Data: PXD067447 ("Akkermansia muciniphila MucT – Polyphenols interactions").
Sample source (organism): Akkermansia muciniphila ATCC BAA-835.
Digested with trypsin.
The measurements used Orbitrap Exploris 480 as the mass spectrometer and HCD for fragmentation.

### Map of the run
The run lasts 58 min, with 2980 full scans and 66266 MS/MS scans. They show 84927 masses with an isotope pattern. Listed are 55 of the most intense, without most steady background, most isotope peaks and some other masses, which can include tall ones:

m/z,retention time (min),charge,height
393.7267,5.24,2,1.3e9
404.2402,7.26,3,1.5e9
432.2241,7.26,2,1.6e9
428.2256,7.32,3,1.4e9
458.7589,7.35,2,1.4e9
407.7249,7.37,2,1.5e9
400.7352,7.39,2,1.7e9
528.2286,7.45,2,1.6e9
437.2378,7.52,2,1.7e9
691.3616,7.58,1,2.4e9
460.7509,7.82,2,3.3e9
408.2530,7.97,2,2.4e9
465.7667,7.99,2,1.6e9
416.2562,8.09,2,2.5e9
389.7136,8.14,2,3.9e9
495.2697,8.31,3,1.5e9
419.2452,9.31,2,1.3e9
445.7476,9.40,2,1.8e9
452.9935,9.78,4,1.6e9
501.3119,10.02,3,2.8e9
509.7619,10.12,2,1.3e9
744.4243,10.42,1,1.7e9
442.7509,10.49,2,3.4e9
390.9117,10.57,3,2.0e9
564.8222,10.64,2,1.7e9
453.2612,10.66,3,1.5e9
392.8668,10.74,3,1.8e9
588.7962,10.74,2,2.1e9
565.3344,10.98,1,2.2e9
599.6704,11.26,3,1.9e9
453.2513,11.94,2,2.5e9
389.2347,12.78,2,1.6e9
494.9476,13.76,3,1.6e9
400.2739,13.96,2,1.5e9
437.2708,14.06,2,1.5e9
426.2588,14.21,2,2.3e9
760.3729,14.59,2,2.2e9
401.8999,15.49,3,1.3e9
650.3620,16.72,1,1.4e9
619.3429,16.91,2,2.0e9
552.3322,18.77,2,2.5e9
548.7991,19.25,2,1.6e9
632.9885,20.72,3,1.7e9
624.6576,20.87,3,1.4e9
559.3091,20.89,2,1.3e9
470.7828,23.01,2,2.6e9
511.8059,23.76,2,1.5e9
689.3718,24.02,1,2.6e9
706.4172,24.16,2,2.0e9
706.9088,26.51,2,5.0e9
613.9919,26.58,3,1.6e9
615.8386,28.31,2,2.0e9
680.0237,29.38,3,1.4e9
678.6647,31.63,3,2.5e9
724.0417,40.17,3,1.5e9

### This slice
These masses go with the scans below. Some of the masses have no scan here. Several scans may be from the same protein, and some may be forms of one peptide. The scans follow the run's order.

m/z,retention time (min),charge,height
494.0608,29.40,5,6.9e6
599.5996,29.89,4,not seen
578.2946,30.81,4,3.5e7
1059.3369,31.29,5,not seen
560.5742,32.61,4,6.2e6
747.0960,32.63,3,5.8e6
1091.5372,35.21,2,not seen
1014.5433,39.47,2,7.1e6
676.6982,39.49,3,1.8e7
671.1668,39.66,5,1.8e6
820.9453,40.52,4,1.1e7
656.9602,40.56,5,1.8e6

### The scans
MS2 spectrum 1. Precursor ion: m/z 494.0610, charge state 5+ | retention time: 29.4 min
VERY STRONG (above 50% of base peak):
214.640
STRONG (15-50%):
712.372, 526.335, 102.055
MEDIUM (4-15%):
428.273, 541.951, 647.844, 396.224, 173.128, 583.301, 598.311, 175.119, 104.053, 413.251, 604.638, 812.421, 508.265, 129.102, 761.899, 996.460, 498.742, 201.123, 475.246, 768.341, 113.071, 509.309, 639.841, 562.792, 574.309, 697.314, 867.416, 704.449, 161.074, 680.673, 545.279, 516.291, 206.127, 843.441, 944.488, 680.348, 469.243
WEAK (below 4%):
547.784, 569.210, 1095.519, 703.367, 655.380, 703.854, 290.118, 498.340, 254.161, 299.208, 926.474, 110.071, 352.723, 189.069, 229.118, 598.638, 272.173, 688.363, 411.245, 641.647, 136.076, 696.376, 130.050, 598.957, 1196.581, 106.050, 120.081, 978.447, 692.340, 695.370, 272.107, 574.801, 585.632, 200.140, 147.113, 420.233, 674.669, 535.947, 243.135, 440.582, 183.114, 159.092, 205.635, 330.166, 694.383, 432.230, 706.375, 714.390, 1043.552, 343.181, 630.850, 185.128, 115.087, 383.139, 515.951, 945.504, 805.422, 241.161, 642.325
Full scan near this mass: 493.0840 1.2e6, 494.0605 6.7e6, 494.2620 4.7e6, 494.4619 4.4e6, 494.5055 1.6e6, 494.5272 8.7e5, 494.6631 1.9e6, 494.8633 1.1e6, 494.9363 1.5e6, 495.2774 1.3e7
Call: KGINLEGMTVEVAKHMNADPRR (confidence 99%)
Source protein: OsmC family protein (Amuc_0342, B2UMX5)
Fragment matches:
  102.055 immonium E
  104.053 immonium M
  110.071 immonium H
  161.074 int GM-CO
  173.128 int TV-CO
  175.119 y1
  183.114 int TV-H2O
  189.069 int GM
  200.140 int AK
  201.123 int TV
  206.127 y3-NH3 2+
  214.640 y3 2+
  229.118 int VE
  243.135 int LE
  254.161 int PR
  272.107 int GMT-H2O
  290.118 int GMT
  299.208 b3
  330.166 int TVE
  396.224 b4-NH3
  411.245 y3-NH3
  413.251 b4
  428.273 y3
  432.230 y11 3+
  475.246 y12 3+
  498.340 a5
  498.742 y8 2+
  508.265 y13 3+
  509.309 b5-NH3
  526.335 b5
  541.951 y14 3+
  562.792 y9 2+
  585.632 y15 3+
  598.311 y10 2+
  604.638 y16 3+
  647.844 y11 2+
  655.380 b6
  680.348 b19 3+
  694.383 b7-H2O
  695.370 b7-NH3
  703.367 y12-H2O 2+
  703.854 y12-NH3 2+
  712.372 y12 2+
  761.899 y13 2+
  812.421 y14 2+
  843.441 b8
  926.474 b9-H2O
  944.488 b9
  1043.552 b10

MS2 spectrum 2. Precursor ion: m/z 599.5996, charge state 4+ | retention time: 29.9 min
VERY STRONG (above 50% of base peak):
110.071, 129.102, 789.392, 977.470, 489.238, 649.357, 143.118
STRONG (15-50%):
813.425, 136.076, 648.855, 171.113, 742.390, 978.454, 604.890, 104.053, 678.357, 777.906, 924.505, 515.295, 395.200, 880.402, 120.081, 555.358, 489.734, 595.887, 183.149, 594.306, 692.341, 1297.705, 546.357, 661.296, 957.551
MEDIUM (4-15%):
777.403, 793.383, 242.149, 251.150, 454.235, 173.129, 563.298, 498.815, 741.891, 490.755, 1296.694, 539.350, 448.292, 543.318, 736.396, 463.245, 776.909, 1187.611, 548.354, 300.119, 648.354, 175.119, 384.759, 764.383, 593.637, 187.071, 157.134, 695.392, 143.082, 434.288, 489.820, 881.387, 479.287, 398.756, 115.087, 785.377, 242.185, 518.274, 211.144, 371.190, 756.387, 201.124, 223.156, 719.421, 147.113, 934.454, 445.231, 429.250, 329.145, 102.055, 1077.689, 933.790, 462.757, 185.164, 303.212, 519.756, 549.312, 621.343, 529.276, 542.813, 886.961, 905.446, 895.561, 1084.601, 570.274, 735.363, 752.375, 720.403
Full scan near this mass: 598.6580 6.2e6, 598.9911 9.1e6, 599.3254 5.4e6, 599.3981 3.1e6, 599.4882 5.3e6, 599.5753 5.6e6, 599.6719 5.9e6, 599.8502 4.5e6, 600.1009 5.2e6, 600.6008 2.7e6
Call: RIGKLEVVITVPLPSDYPDRK (confidence 99%)
Source protein: OsmC family protein (Amuc_0342, B2UMX5)
Fragment matches:
  102.055 immonium E
  129.102 y1-H2O
  136.076 immonium Y
  147.113 y1
  300.119 int PSD
  303.212 y2
  398.756 b7 2+
  448.292 b8 2+
  463.245 y12 3+
  489.238 y8 2+
  515.295 y4
  546.357 b10-H2O 2+
  555.358 b10 2+
  594.306 y10 2+
  595.887 b11-H2O 2+
  604.890 b11 2+
  678.357 y5
  742.390 y13-NH3 2+
  793.383 y6
  977.470 y8
  1187.611 y10

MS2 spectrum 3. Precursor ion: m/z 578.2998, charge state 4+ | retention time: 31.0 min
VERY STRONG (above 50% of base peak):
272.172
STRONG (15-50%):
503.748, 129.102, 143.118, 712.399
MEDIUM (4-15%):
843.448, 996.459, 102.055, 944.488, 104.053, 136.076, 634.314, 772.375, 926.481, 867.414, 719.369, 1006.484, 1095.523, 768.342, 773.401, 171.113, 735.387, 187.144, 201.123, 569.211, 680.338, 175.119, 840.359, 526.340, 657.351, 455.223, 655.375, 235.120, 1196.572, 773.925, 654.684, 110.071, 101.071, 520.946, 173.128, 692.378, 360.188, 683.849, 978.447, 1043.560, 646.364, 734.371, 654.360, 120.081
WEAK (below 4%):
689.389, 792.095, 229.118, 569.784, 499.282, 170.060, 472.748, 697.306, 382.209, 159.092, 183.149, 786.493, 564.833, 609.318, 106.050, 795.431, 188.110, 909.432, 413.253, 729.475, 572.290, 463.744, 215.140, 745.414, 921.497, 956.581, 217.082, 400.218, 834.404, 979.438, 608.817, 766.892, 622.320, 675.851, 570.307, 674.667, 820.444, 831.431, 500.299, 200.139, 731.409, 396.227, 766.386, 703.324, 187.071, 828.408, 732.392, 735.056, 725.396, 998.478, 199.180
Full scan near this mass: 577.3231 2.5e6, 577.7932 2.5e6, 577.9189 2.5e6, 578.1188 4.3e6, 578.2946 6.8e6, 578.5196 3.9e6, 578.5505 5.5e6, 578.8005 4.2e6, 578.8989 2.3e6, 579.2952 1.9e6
Compared with scan 1, the neutral mass is about 156.10 Da lighter. Shared peaks include scan 1's b4, b5, b6, b8, b9, b10, b19 3+ and y1. Shifted by that mass, divided by the ion's charge: scan 1's y3 to 272.172 (y2 here), y11 2+ to 569.784 (y10 2+ here), y12 2+ to 634.314 (y11 2+ here), y13 2+ to 683.849 (y12 2+ here), y14 2+ to 734.371 (y13 2+ here).
Call: KGINLEGMTVEVAKHMNADPR (confidence 99%)
Source protein: OsmC family protein (Amuc_0342, B2UMX5)
Fragment matches:
  102.055 immonium E
  104.053 immonium M
  110.071 immonium H
  175.119 y1
  272.172 y2
  396.227 b4-NH3
  413.253 b4
  463.744 b9-H2O 2+
  472.748 b9 2+
  503.748 y18 4+
  526.340 b5
  569.784 y10 2+
  572.290 y5
  634.314 y11 2+
  655.375 b6
  680.338 b19 3+
  683.849 y12 2+
  703.324 y6
  712.399 b7
  734.371 y13 2+
  795.431 b15-H2O 2+
  828.408 y15 2+
  843.448 b8
  926.481 b9-H2O
  944.488 b9
  1006.484 y18 2+
  1043.560 b10

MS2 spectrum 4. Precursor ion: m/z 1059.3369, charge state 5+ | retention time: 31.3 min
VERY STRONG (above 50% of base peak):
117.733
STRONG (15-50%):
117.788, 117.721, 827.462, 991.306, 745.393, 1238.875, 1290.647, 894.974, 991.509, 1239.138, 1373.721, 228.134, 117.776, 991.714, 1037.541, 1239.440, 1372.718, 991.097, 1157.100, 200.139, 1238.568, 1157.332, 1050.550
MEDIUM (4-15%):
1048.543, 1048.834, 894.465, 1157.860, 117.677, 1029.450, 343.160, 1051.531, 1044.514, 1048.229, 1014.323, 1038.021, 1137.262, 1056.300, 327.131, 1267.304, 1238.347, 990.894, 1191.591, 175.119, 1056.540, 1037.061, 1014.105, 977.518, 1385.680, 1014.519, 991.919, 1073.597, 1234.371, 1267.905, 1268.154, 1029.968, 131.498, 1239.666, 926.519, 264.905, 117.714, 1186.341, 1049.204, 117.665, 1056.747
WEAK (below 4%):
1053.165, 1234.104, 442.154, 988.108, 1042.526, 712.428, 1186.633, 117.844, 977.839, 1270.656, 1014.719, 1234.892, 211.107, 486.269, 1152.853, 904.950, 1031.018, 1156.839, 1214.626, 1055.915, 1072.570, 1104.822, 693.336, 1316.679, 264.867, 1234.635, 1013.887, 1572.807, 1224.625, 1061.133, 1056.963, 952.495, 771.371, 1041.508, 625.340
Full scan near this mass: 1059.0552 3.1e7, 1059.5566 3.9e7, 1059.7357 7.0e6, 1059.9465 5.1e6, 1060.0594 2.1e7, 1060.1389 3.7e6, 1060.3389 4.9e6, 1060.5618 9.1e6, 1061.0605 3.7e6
Call: unidentified
A peptide near this m/z would explain some peaks: TIDRIIDVFPSDQQSQVR, 2+, precursor 1059.05. Ions: y1 175.119, b4 486.269, y6 745.393, b7 827.462, y9 1044.514, b9 1073.597, y11 1290.647, b12 1372.718

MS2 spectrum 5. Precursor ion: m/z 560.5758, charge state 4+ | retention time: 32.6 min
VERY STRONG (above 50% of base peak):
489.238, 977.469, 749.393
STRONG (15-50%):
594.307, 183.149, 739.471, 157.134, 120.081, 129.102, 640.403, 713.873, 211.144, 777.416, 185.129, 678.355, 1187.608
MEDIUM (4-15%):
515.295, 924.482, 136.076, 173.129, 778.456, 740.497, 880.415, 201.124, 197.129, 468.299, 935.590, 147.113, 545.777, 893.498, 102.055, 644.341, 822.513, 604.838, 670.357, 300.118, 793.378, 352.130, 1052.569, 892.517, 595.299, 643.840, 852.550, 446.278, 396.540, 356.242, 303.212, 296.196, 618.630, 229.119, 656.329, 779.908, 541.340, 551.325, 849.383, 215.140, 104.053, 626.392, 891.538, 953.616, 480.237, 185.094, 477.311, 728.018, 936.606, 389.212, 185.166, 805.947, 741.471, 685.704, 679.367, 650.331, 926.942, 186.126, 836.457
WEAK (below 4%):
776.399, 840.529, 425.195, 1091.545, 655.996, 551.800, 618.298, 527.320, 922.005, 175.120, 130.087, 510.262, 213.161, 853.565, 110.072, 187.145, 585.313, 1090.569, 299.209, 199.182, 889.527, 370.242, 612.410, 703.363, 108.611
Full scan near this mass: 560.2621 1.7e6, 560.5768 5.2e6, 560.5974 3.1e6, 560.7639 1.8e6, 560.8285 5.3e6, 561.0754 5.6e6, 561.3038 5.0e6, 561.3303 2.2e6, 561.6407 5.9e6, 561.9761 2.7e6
Against scan 2, the neutral mass is about 156.10 Da lighter. Recurring here: scan 2's y2, y4, y5, y6, y8, y8 2+, y10 and y10 2+. Shifted by that mass, divided by the ion's charge: scan 2's b8 2+ to 370.242 (b7 2+ here), b10 2+ to 477.311 (b9 2+ here).
Call: IGKLEVVITVPLPSDYPDRK (confidence 99%)
Source protein: OsmC family protein (Amuc_0342, B2UMX5)
Fragment matches:
  102.055 immonium E
  129.102 y1-H2O
  130.087 y1-NH3
  136.076 immonium Y
  147.113 y1
  173.129 int TV-CO
  183.149 int PL-CO
  185.094 int PS
  185.166 int VI-CO
  187.145 int IT-CO
  197.129 int VP
  201.124 int TV
  211.144 int PL
  213.161 int VI
  215.140 int IT
  229.119 int EV
  299.209 b3
  300.118 int PSD
  303.212 y2
  370.242 b7 2+
  396.540 y10 3+
  468.299 b9-H2O 2+
  477.311 b9 2+
  480.237 y8-H2O 2+
  489.238 y8 2+
  515.295 y4
  541.340 b5
  545.777 y9 2+
  594.307 y10 2+
  612.410 a6
  640.403 b6
  643.840 y11 2+
  644.341 y11 2+ isotope
  678.355 y5
  739.471 b7
  793.378 y6
  852.550 b8
  880.415 y7
  935.590 b9-H2O
  953.616 b9
  977.469 y8
  1090.569 y9
  1187.608 y10

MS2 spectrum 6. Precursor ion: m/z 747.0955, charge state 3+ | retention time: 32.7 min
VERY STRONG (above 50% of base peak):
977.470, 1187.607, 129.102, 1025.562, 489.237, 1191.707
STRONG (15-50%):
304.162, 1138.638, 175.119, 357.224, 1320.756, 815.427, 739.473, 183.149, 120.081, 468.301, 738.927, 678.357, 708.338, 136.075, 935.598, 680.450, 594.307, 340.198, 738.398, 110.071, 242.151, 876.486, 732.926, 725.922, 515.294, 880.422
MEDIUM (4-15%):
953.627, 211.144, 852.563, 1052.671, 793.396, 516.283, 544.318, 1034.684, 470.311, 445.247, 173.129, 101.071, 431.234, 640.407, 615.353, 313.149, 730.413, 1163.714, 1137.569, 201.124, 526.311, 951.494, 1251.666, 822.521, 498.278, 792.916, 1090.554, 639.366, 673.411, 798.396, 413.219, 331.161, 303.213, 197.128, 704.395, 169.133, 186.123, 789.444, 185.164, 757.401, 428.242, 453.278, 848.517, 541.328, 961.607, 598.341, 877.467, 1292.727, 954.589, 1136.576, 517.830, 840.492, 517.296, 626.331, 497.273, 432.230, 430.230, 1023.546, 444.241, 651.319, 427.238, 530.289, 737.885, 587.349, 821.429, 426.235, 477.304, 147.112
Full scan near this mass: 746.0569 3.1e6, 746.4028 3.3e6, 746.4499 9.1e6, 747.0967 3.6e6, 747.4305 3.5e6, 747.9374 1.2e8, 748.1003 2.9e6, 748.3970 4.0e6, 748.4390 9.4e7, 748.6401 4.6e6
Same neutral mass as scan 5, at another charge and at about the same time. Shared peaks include that scan's y5, y6, y7, y8, y8 2+, y9, y10 and y10 2+.
Call: IGKLEVVITVPLPSDYPDRK (confidence 99%)
Source protein: OsmC family protein (Amuc_0342, B2UMX5)
Fragment matches:
  129.102 y1-H2O
  136.075 immonium Y
  147.112 y1
  303.213 y2
  468.301 b9-H2O 2+
  477.304 b9 2+
  489.237 y8 2+
  515.294 y4
  517.830 b10-H2O 2+
  541.328 b5
  594.307 y10 2+
  640.407 b6
  678.357 y5
  739.473 b7
  793.396 y6
  852.563 b8
  880.422 y7
  935.598 b9-H2O
  977.470 y8
  1052.671 b10
  1090.554 y9
  1187.607 y10
Likely interfering peptide: SIRLPIPALTEER, 2+, precursor 747.94. Ions: y1 175.119, b2 201.124, y2 304.162, b3 357.224, b4 470.311, b6 680.450, y7 815.427, y9 1025.562, b11 1191.707, b12 1320.756

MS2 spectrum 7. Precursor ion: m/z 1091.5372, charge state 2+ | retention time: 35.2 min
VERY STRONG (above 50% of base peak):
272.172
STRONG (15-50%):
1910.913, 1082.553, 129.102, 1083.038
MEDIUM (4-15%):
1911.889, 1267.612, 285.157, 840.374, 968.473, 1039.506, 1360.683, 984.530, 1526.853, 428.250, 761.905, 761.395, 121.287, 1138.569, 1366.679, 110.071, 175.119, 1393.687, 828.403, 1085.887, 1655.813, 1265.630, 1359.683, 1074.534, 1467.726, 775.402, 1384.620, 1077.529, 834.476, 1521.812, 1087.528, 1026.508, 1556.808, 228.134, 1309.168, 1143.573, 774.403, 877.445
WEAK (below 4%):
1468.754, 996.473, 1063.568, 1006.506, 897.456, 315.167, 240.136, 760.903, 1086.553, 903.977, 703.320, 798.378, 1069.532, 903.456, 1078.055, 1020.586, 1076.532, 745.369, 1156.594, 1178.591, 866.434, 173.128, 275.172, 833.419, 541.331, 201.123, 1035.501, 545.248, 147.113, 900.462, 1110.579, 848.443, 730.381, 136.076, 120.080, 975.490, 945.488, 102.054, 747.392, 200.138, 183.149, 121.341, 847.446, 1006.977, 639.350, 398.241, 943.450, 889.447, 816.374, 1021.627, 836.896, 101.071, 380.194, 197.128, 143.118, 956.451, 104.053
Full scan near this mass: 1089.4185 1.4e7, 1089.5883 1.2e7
Compared with scan 3, the neutral mass is about 128.11 Da lighter. Shared peaks include that scan's y1, y2, y6, y15 2+ and y18 2+.
Call: GINLEGMTVEVAKHMNADPR (confidence 90%)
Source protein: OsmC family protein (Amuc_0342, B2UMX5)
Fragment matches:
  102.054 immonium E
  104.053 immonium M
  110.071 immonium H
  143.118 a2
  173.128 int TV-CO
  175.119 y1
  200.138 int AK
  201.123 int TV
  228.134 int IN
  272.172 y2
  285.157 b3
  398.241 b4
  428.250 int EVAK
  703.320 y6
  798.378 b8-H2O
  828.403 y15 2+
  840.374 y7
  889.447 b17-H2O 2+
  897.456 b9-H2O
  968.473 y8
  1006.506 y18 2+
  1026.508 b10-H2O
  1039.506 y9
  1082.553 precursor-H2O 2+
  1083.038 precursor-NH3 2+
  1138.569 y10
  1143.573 b11
  1267.612 y11
  1366.679 y12
  1467.726 y13
  1655.813 y15
  1910.913 b18

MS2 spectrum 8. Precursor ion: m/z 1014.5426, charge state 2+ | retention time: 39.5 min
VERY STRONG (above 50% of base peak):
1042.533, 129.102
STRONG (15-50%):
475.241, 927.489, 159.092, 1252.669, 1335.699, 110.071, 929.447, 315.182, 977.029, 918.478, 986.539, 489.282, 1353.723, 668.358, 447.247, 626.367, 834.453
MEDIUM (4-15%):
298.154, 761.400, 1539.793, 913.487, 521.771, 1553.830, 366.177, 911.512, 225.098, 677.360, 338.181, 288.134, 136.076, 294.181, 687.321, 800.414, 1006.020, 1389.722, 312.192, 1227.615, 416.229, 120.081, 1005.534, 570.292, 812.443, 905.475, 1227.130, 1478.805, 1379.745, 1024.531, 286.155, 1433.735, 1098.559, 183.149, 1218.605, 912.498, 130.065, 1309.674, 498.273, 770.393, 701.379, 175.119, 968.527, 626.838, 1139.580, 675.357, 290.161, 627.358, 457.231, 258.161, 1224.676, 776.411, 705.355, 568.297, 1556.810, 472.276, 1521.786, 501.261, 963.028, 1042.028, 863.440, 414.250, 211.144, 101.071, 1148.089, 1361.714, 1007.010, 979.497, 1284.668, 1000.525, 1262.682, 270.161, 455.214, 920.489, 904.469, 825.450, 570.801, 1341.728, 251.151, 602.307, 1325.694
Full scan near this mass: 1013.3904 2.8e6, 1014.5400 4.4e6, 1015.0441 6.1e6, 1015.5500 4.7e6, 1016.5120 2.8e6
Call: HSLHPDIEIPITWKWVG (confidence 99%)
Source protein: OsmC family protein (Amuc_0342, B2UMX5)
Fragment matches:
  110.071 immonium H
  159.092 immonium W
  183.149 int IP-CO
  211.144 int IP
  225.098 b2
  251.151 int LH
  258.161 int WV-CO
  286.155 int WV
  288.134 int TW
  294.181 int PIT-H2O
  312.192 int PIT
  315.182 int WK
  338.181 b3
  414.250 int KWV
  416.229 int TWK
  447.247 a4
  455.214 int PDIE
  457.231 b4-H2O
  475.241 b4
  489.282 y4
  498.273 int PITW
  501.261 int WKW
  521.771 b9 2+
  568.297 int PDIEI
  570.292 b10 2+
  602.307 int TWKW
  626.367 int PITWK
  626.838 b11 2+
  668.358 b12-H2O 2+
  675.357 y5
  677.360 b12 2+
  687.321 b6
  761.400 b13-H2O 2+
  770.393 b13 2+
  776.411 y6
  800.414 b7
  812.443 int PITWKW
  825.450 b14-H2O 2+
  834.453 b14 2+
  918.478 b15-H2O 2+
  927.489 b15 2+
  929.447 b8
  968.527 y8-H2O
  977.029 b16 2+
  986.539 y8
  1005.534 precursor-H2O 2+
  1006.020 precursor-NH3 2+
  1024.531 b9-H2O
  1042.533 b9
  1139.580 b10
  1224.676 a11
  1252.669 b11
  1335.699 b12-H2O
  1353.723 b12
  1521.786 b13-H2O
  1539.793 b13
  1553.830 y13

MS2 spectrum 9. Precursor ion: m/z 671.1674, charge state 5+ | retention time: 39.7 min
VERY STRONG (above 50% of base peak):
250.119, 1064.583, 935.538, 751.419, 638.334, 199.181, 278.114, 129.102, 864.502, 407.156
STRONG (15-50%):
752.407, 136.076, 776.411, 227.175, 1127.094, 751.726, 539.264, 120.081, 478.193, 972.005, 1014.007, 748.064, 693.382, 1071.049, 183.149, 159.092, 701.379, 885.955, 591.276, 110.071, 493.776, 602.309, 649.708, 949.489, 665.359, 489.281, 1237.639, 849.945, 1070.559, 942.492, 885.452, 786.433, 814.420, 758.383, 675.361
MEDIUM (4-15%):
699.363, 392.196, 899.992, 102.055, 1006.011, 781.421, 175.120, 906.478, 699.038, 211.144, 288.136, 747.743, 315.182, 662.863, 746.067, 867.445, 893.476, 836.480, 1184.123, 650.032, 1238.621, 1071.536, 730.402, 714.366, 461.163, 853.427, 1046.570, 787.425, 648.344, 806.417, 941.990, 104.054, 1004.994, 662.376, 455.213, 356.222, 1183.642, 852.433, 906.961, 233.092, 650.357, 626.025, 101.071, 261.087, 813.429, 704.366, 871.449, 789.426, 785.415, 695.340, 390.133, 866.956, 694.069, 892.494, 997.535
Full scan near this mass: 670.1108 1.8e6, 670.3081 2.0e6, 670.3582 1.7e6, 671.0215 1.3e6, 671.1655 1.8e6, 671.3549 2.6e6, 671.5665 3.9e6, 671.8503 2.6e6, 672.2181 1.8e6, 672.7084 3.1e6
Call: LLEQAALSC[+71.0371]PVKHSLHPDIEIPITWKWVG (confidence 30%); something unlisted (confidence 70%)
Source protein: OsmC family protein (Amuc_0342, B2UMX5), if the peptide is right
Fragment matches:
  101.071 immonium Q
  102.055 immonium E
  110.071 immonium H
  159.092 immonium W
  199.181 a2
  227.175 b2
  356.222 b3
  455.213 int PDIE
  489.281 y4
  493.776 y8 2+
  602.309 int TWKW
  662.376 y11-H2O 2+
  662.863 b12 2+
  675.361 y5
  751.726 b20 3+
  752.407 y19 3+
  776.411 y6
  789.426 b21 3+
  893.476 y15-H2O 2+
  899.992 b16 2+
  1006.011 b18 2+
  1127.094 b20 2+
  1183.642 b21 2+

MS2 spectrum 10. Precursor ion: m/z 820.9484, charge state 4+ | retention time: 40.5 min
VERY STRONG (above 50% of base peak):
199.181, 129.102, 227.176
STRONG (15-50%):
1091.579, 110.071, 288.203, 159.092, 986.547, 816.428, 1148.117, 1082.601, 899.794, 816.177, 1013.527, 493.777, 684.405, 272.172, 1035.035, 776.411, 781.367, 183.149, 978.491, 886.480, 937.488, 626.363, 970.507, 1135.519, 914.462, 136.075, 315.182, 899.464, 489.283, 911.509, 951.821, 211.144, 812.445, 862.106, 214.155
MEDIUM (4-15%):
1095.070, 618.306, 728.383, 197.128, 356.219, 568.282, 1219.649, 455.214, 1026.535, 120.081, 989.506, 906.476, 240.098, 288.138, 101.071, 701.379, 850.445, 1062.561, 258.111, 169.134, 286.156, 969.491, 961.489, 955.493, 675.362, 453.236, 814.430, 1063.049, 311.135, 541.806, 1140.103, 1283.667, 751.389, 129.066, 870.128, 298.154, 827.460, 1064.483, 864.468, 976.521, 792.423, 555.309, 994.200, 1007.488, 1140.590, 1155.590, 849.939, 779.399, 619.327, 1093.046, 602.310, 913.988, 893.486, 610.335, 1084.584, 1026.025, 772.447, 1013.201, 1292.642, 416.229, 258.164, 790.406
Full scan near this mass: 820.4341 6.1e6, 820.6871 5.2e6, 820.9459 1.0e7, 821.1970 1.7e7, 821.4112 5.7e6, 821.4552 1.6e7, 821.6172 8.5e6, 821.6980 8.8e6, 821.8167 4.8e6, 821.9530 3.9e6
Against scan 8, the neutral mass is about 1252.69 Da heavier. Recurring here: scan 8's y4, y5, y6 and y8. Moved by the same mass, divided by the ion's charge: scan 8's b9 2+ to 1148.117 (b21 2+ here).
Call: LLEQAALSCPVKHSLHPDIEIPITWKWVG (confidence 90%)
Source protein: OsmC family protein (Amuc_0342, B2UMX5)
Fragment matches:
  101.071 immonium Q
  110.071 immonium H
  159.092 immonium W
  199.181 a2
  227.176 b2
  356.219 b3
  416.229 int TWK
  455.214 int PDIE
  489.283 y4
  493.777 y8 2+
  541.806 y9-NH3 2+
  555.309 b5
  602.310 int TWKW
  626.363 int PITWK
  675.362 y5
  776.411 y6
  812.445 int PITWKW
  864.468 b16 2+
  893.486 y15-H2O 2+
  937.488 y16-NH3 2+
  970.507 b18 2+
  986.547 y8
  1026.535 b10
  1082.601 y9-NH3
  1091.579 b20 2+
  1148.117 b21 2+
  1219.649 y21-NH3 2+
Likely interfering peptide: GIYHFYPEGALNMSFHISNHDQPLIHPVCVPLADLR, 5+, precursor 821.02. Ions: y2 288.203, b5 618.306, y6 684.405, b6 781.367, y8 886.480, b9 1064.483, b10 1135.519

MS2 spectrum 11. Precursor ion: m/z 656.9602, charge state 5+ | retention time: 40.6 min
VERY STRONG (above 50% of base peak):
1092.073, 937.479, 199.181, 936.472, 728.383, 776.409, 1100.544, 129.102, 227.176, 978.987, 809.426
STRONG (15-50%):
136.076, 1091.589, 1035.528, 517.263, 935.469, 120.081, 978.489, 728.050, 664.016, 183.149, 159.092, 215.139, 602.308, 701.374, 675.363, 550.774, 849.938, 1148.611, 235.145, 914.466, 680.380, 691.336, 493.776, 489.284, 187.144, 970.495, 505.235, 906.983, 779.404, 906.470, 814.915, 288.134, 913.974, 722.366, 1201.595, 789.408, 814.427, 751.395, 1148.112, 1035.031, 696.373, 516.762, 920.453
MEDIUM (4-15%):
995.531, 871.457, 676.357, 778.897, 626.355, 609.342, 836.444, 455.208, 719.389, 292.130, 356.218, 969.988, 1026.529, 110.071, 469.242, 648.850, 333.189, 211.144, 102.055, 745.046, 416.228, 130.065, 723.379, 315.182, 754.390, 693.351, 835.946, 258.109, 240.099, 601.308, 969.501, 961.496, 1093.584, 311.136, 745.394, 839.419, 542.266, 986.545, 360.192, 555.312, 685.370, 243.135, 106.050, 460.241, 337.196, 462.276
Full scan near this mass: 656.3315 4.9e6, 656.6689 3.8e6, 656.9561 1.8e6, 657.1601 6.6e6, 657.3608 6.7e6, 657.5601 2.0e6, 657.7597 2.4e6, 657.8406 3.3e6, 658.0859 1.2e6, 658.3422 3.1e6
Same neutral mass as scan 10, in a different charge state and at about the same time. The peaks in common include that scan's b5, b10, b21 2+, y4, y5, y6, y8 and y8 2+.
Call: LLEQAALSCPVKHSLHPDIEIPITWKWVG (confidence 90%)
Source protein: OsmC family protein (Amuc_0342, B2UMX5)
Fragment matches:
  102.055 immonium E
  110.071 immonium H
  159.092 immonium W
  199.181 a2
  227.176 b2
  356.218 b3
  416.228 int TWK
  489.284 y4
  493.776 y8 2+
  555.312 b5
  602.308 int TWKW
  626.355 b6
  675.363 y5
  719.389 y18 3+
  728.050 b20 3+
  728.383 b20 3+ isotope
  776.409 y6
  961.496 b18-H2O 2+
  986.545 y8
  1026.529 b10
  1148.112 b21 2+
  1148.611 b21 2+ isotope

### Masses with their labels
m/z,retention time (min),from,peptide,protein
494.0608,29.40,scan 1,KGINLEGMTVEVAKHMNADPRR,OsmC family protein (B2UMX5)
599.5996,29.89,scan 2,RIGKLEVVITVPLPSDYPDRK,OsmC family protein (B2UMX5)
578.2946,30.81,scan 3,KGINLEGMTVEVAKHMNADPR,OsmC family protein (B2UMX5)
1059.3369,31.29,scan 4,no label,-
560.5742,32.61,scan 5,IGKLEVVITVPLPSDYPDRK,OsmC family protein (B2UMX5)
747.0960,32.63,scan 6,IGKLEVVITVPLPSDYPDRK,OsmC family protein (B2UMX5)
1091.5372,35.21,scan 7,GINLEGMTVEVAKHMNADPR,OsmC family protein (B2UMX5)
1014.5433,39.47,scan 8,HSLHPDIEIPITWKWVG,OsmC family protein (B2UMX5)
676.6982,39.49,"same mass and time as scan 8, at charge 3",HSLHPDIEIPITWKWVG,OsmC family protein (B2UMX5)
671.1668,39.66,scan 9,LLEQAALSC[+71.0371]PVKHSLHPDIEIPITWKWVG (only a guess),"OsmC family protein (B2UMX5), if the peptide is right"
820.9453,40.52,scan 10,LLEQAALSCPVKHSLHPDIEIPITWKWVG,OsmC family protein (B2UMX5)
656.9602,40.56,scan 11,LLEQAALSCPVKHSLHPDIEIPITWKWVG,OsmC family protein (B2UMX5)

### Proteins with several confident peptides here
- Scans 1, 2, 3, 5, 6, 7, 8, 10 and 11: 7 peptides of OsmC family protein (Amuc_0342, B2UMX5). These scans cover residues 65-135 of its 135 residues. Scan 9 may belong here too.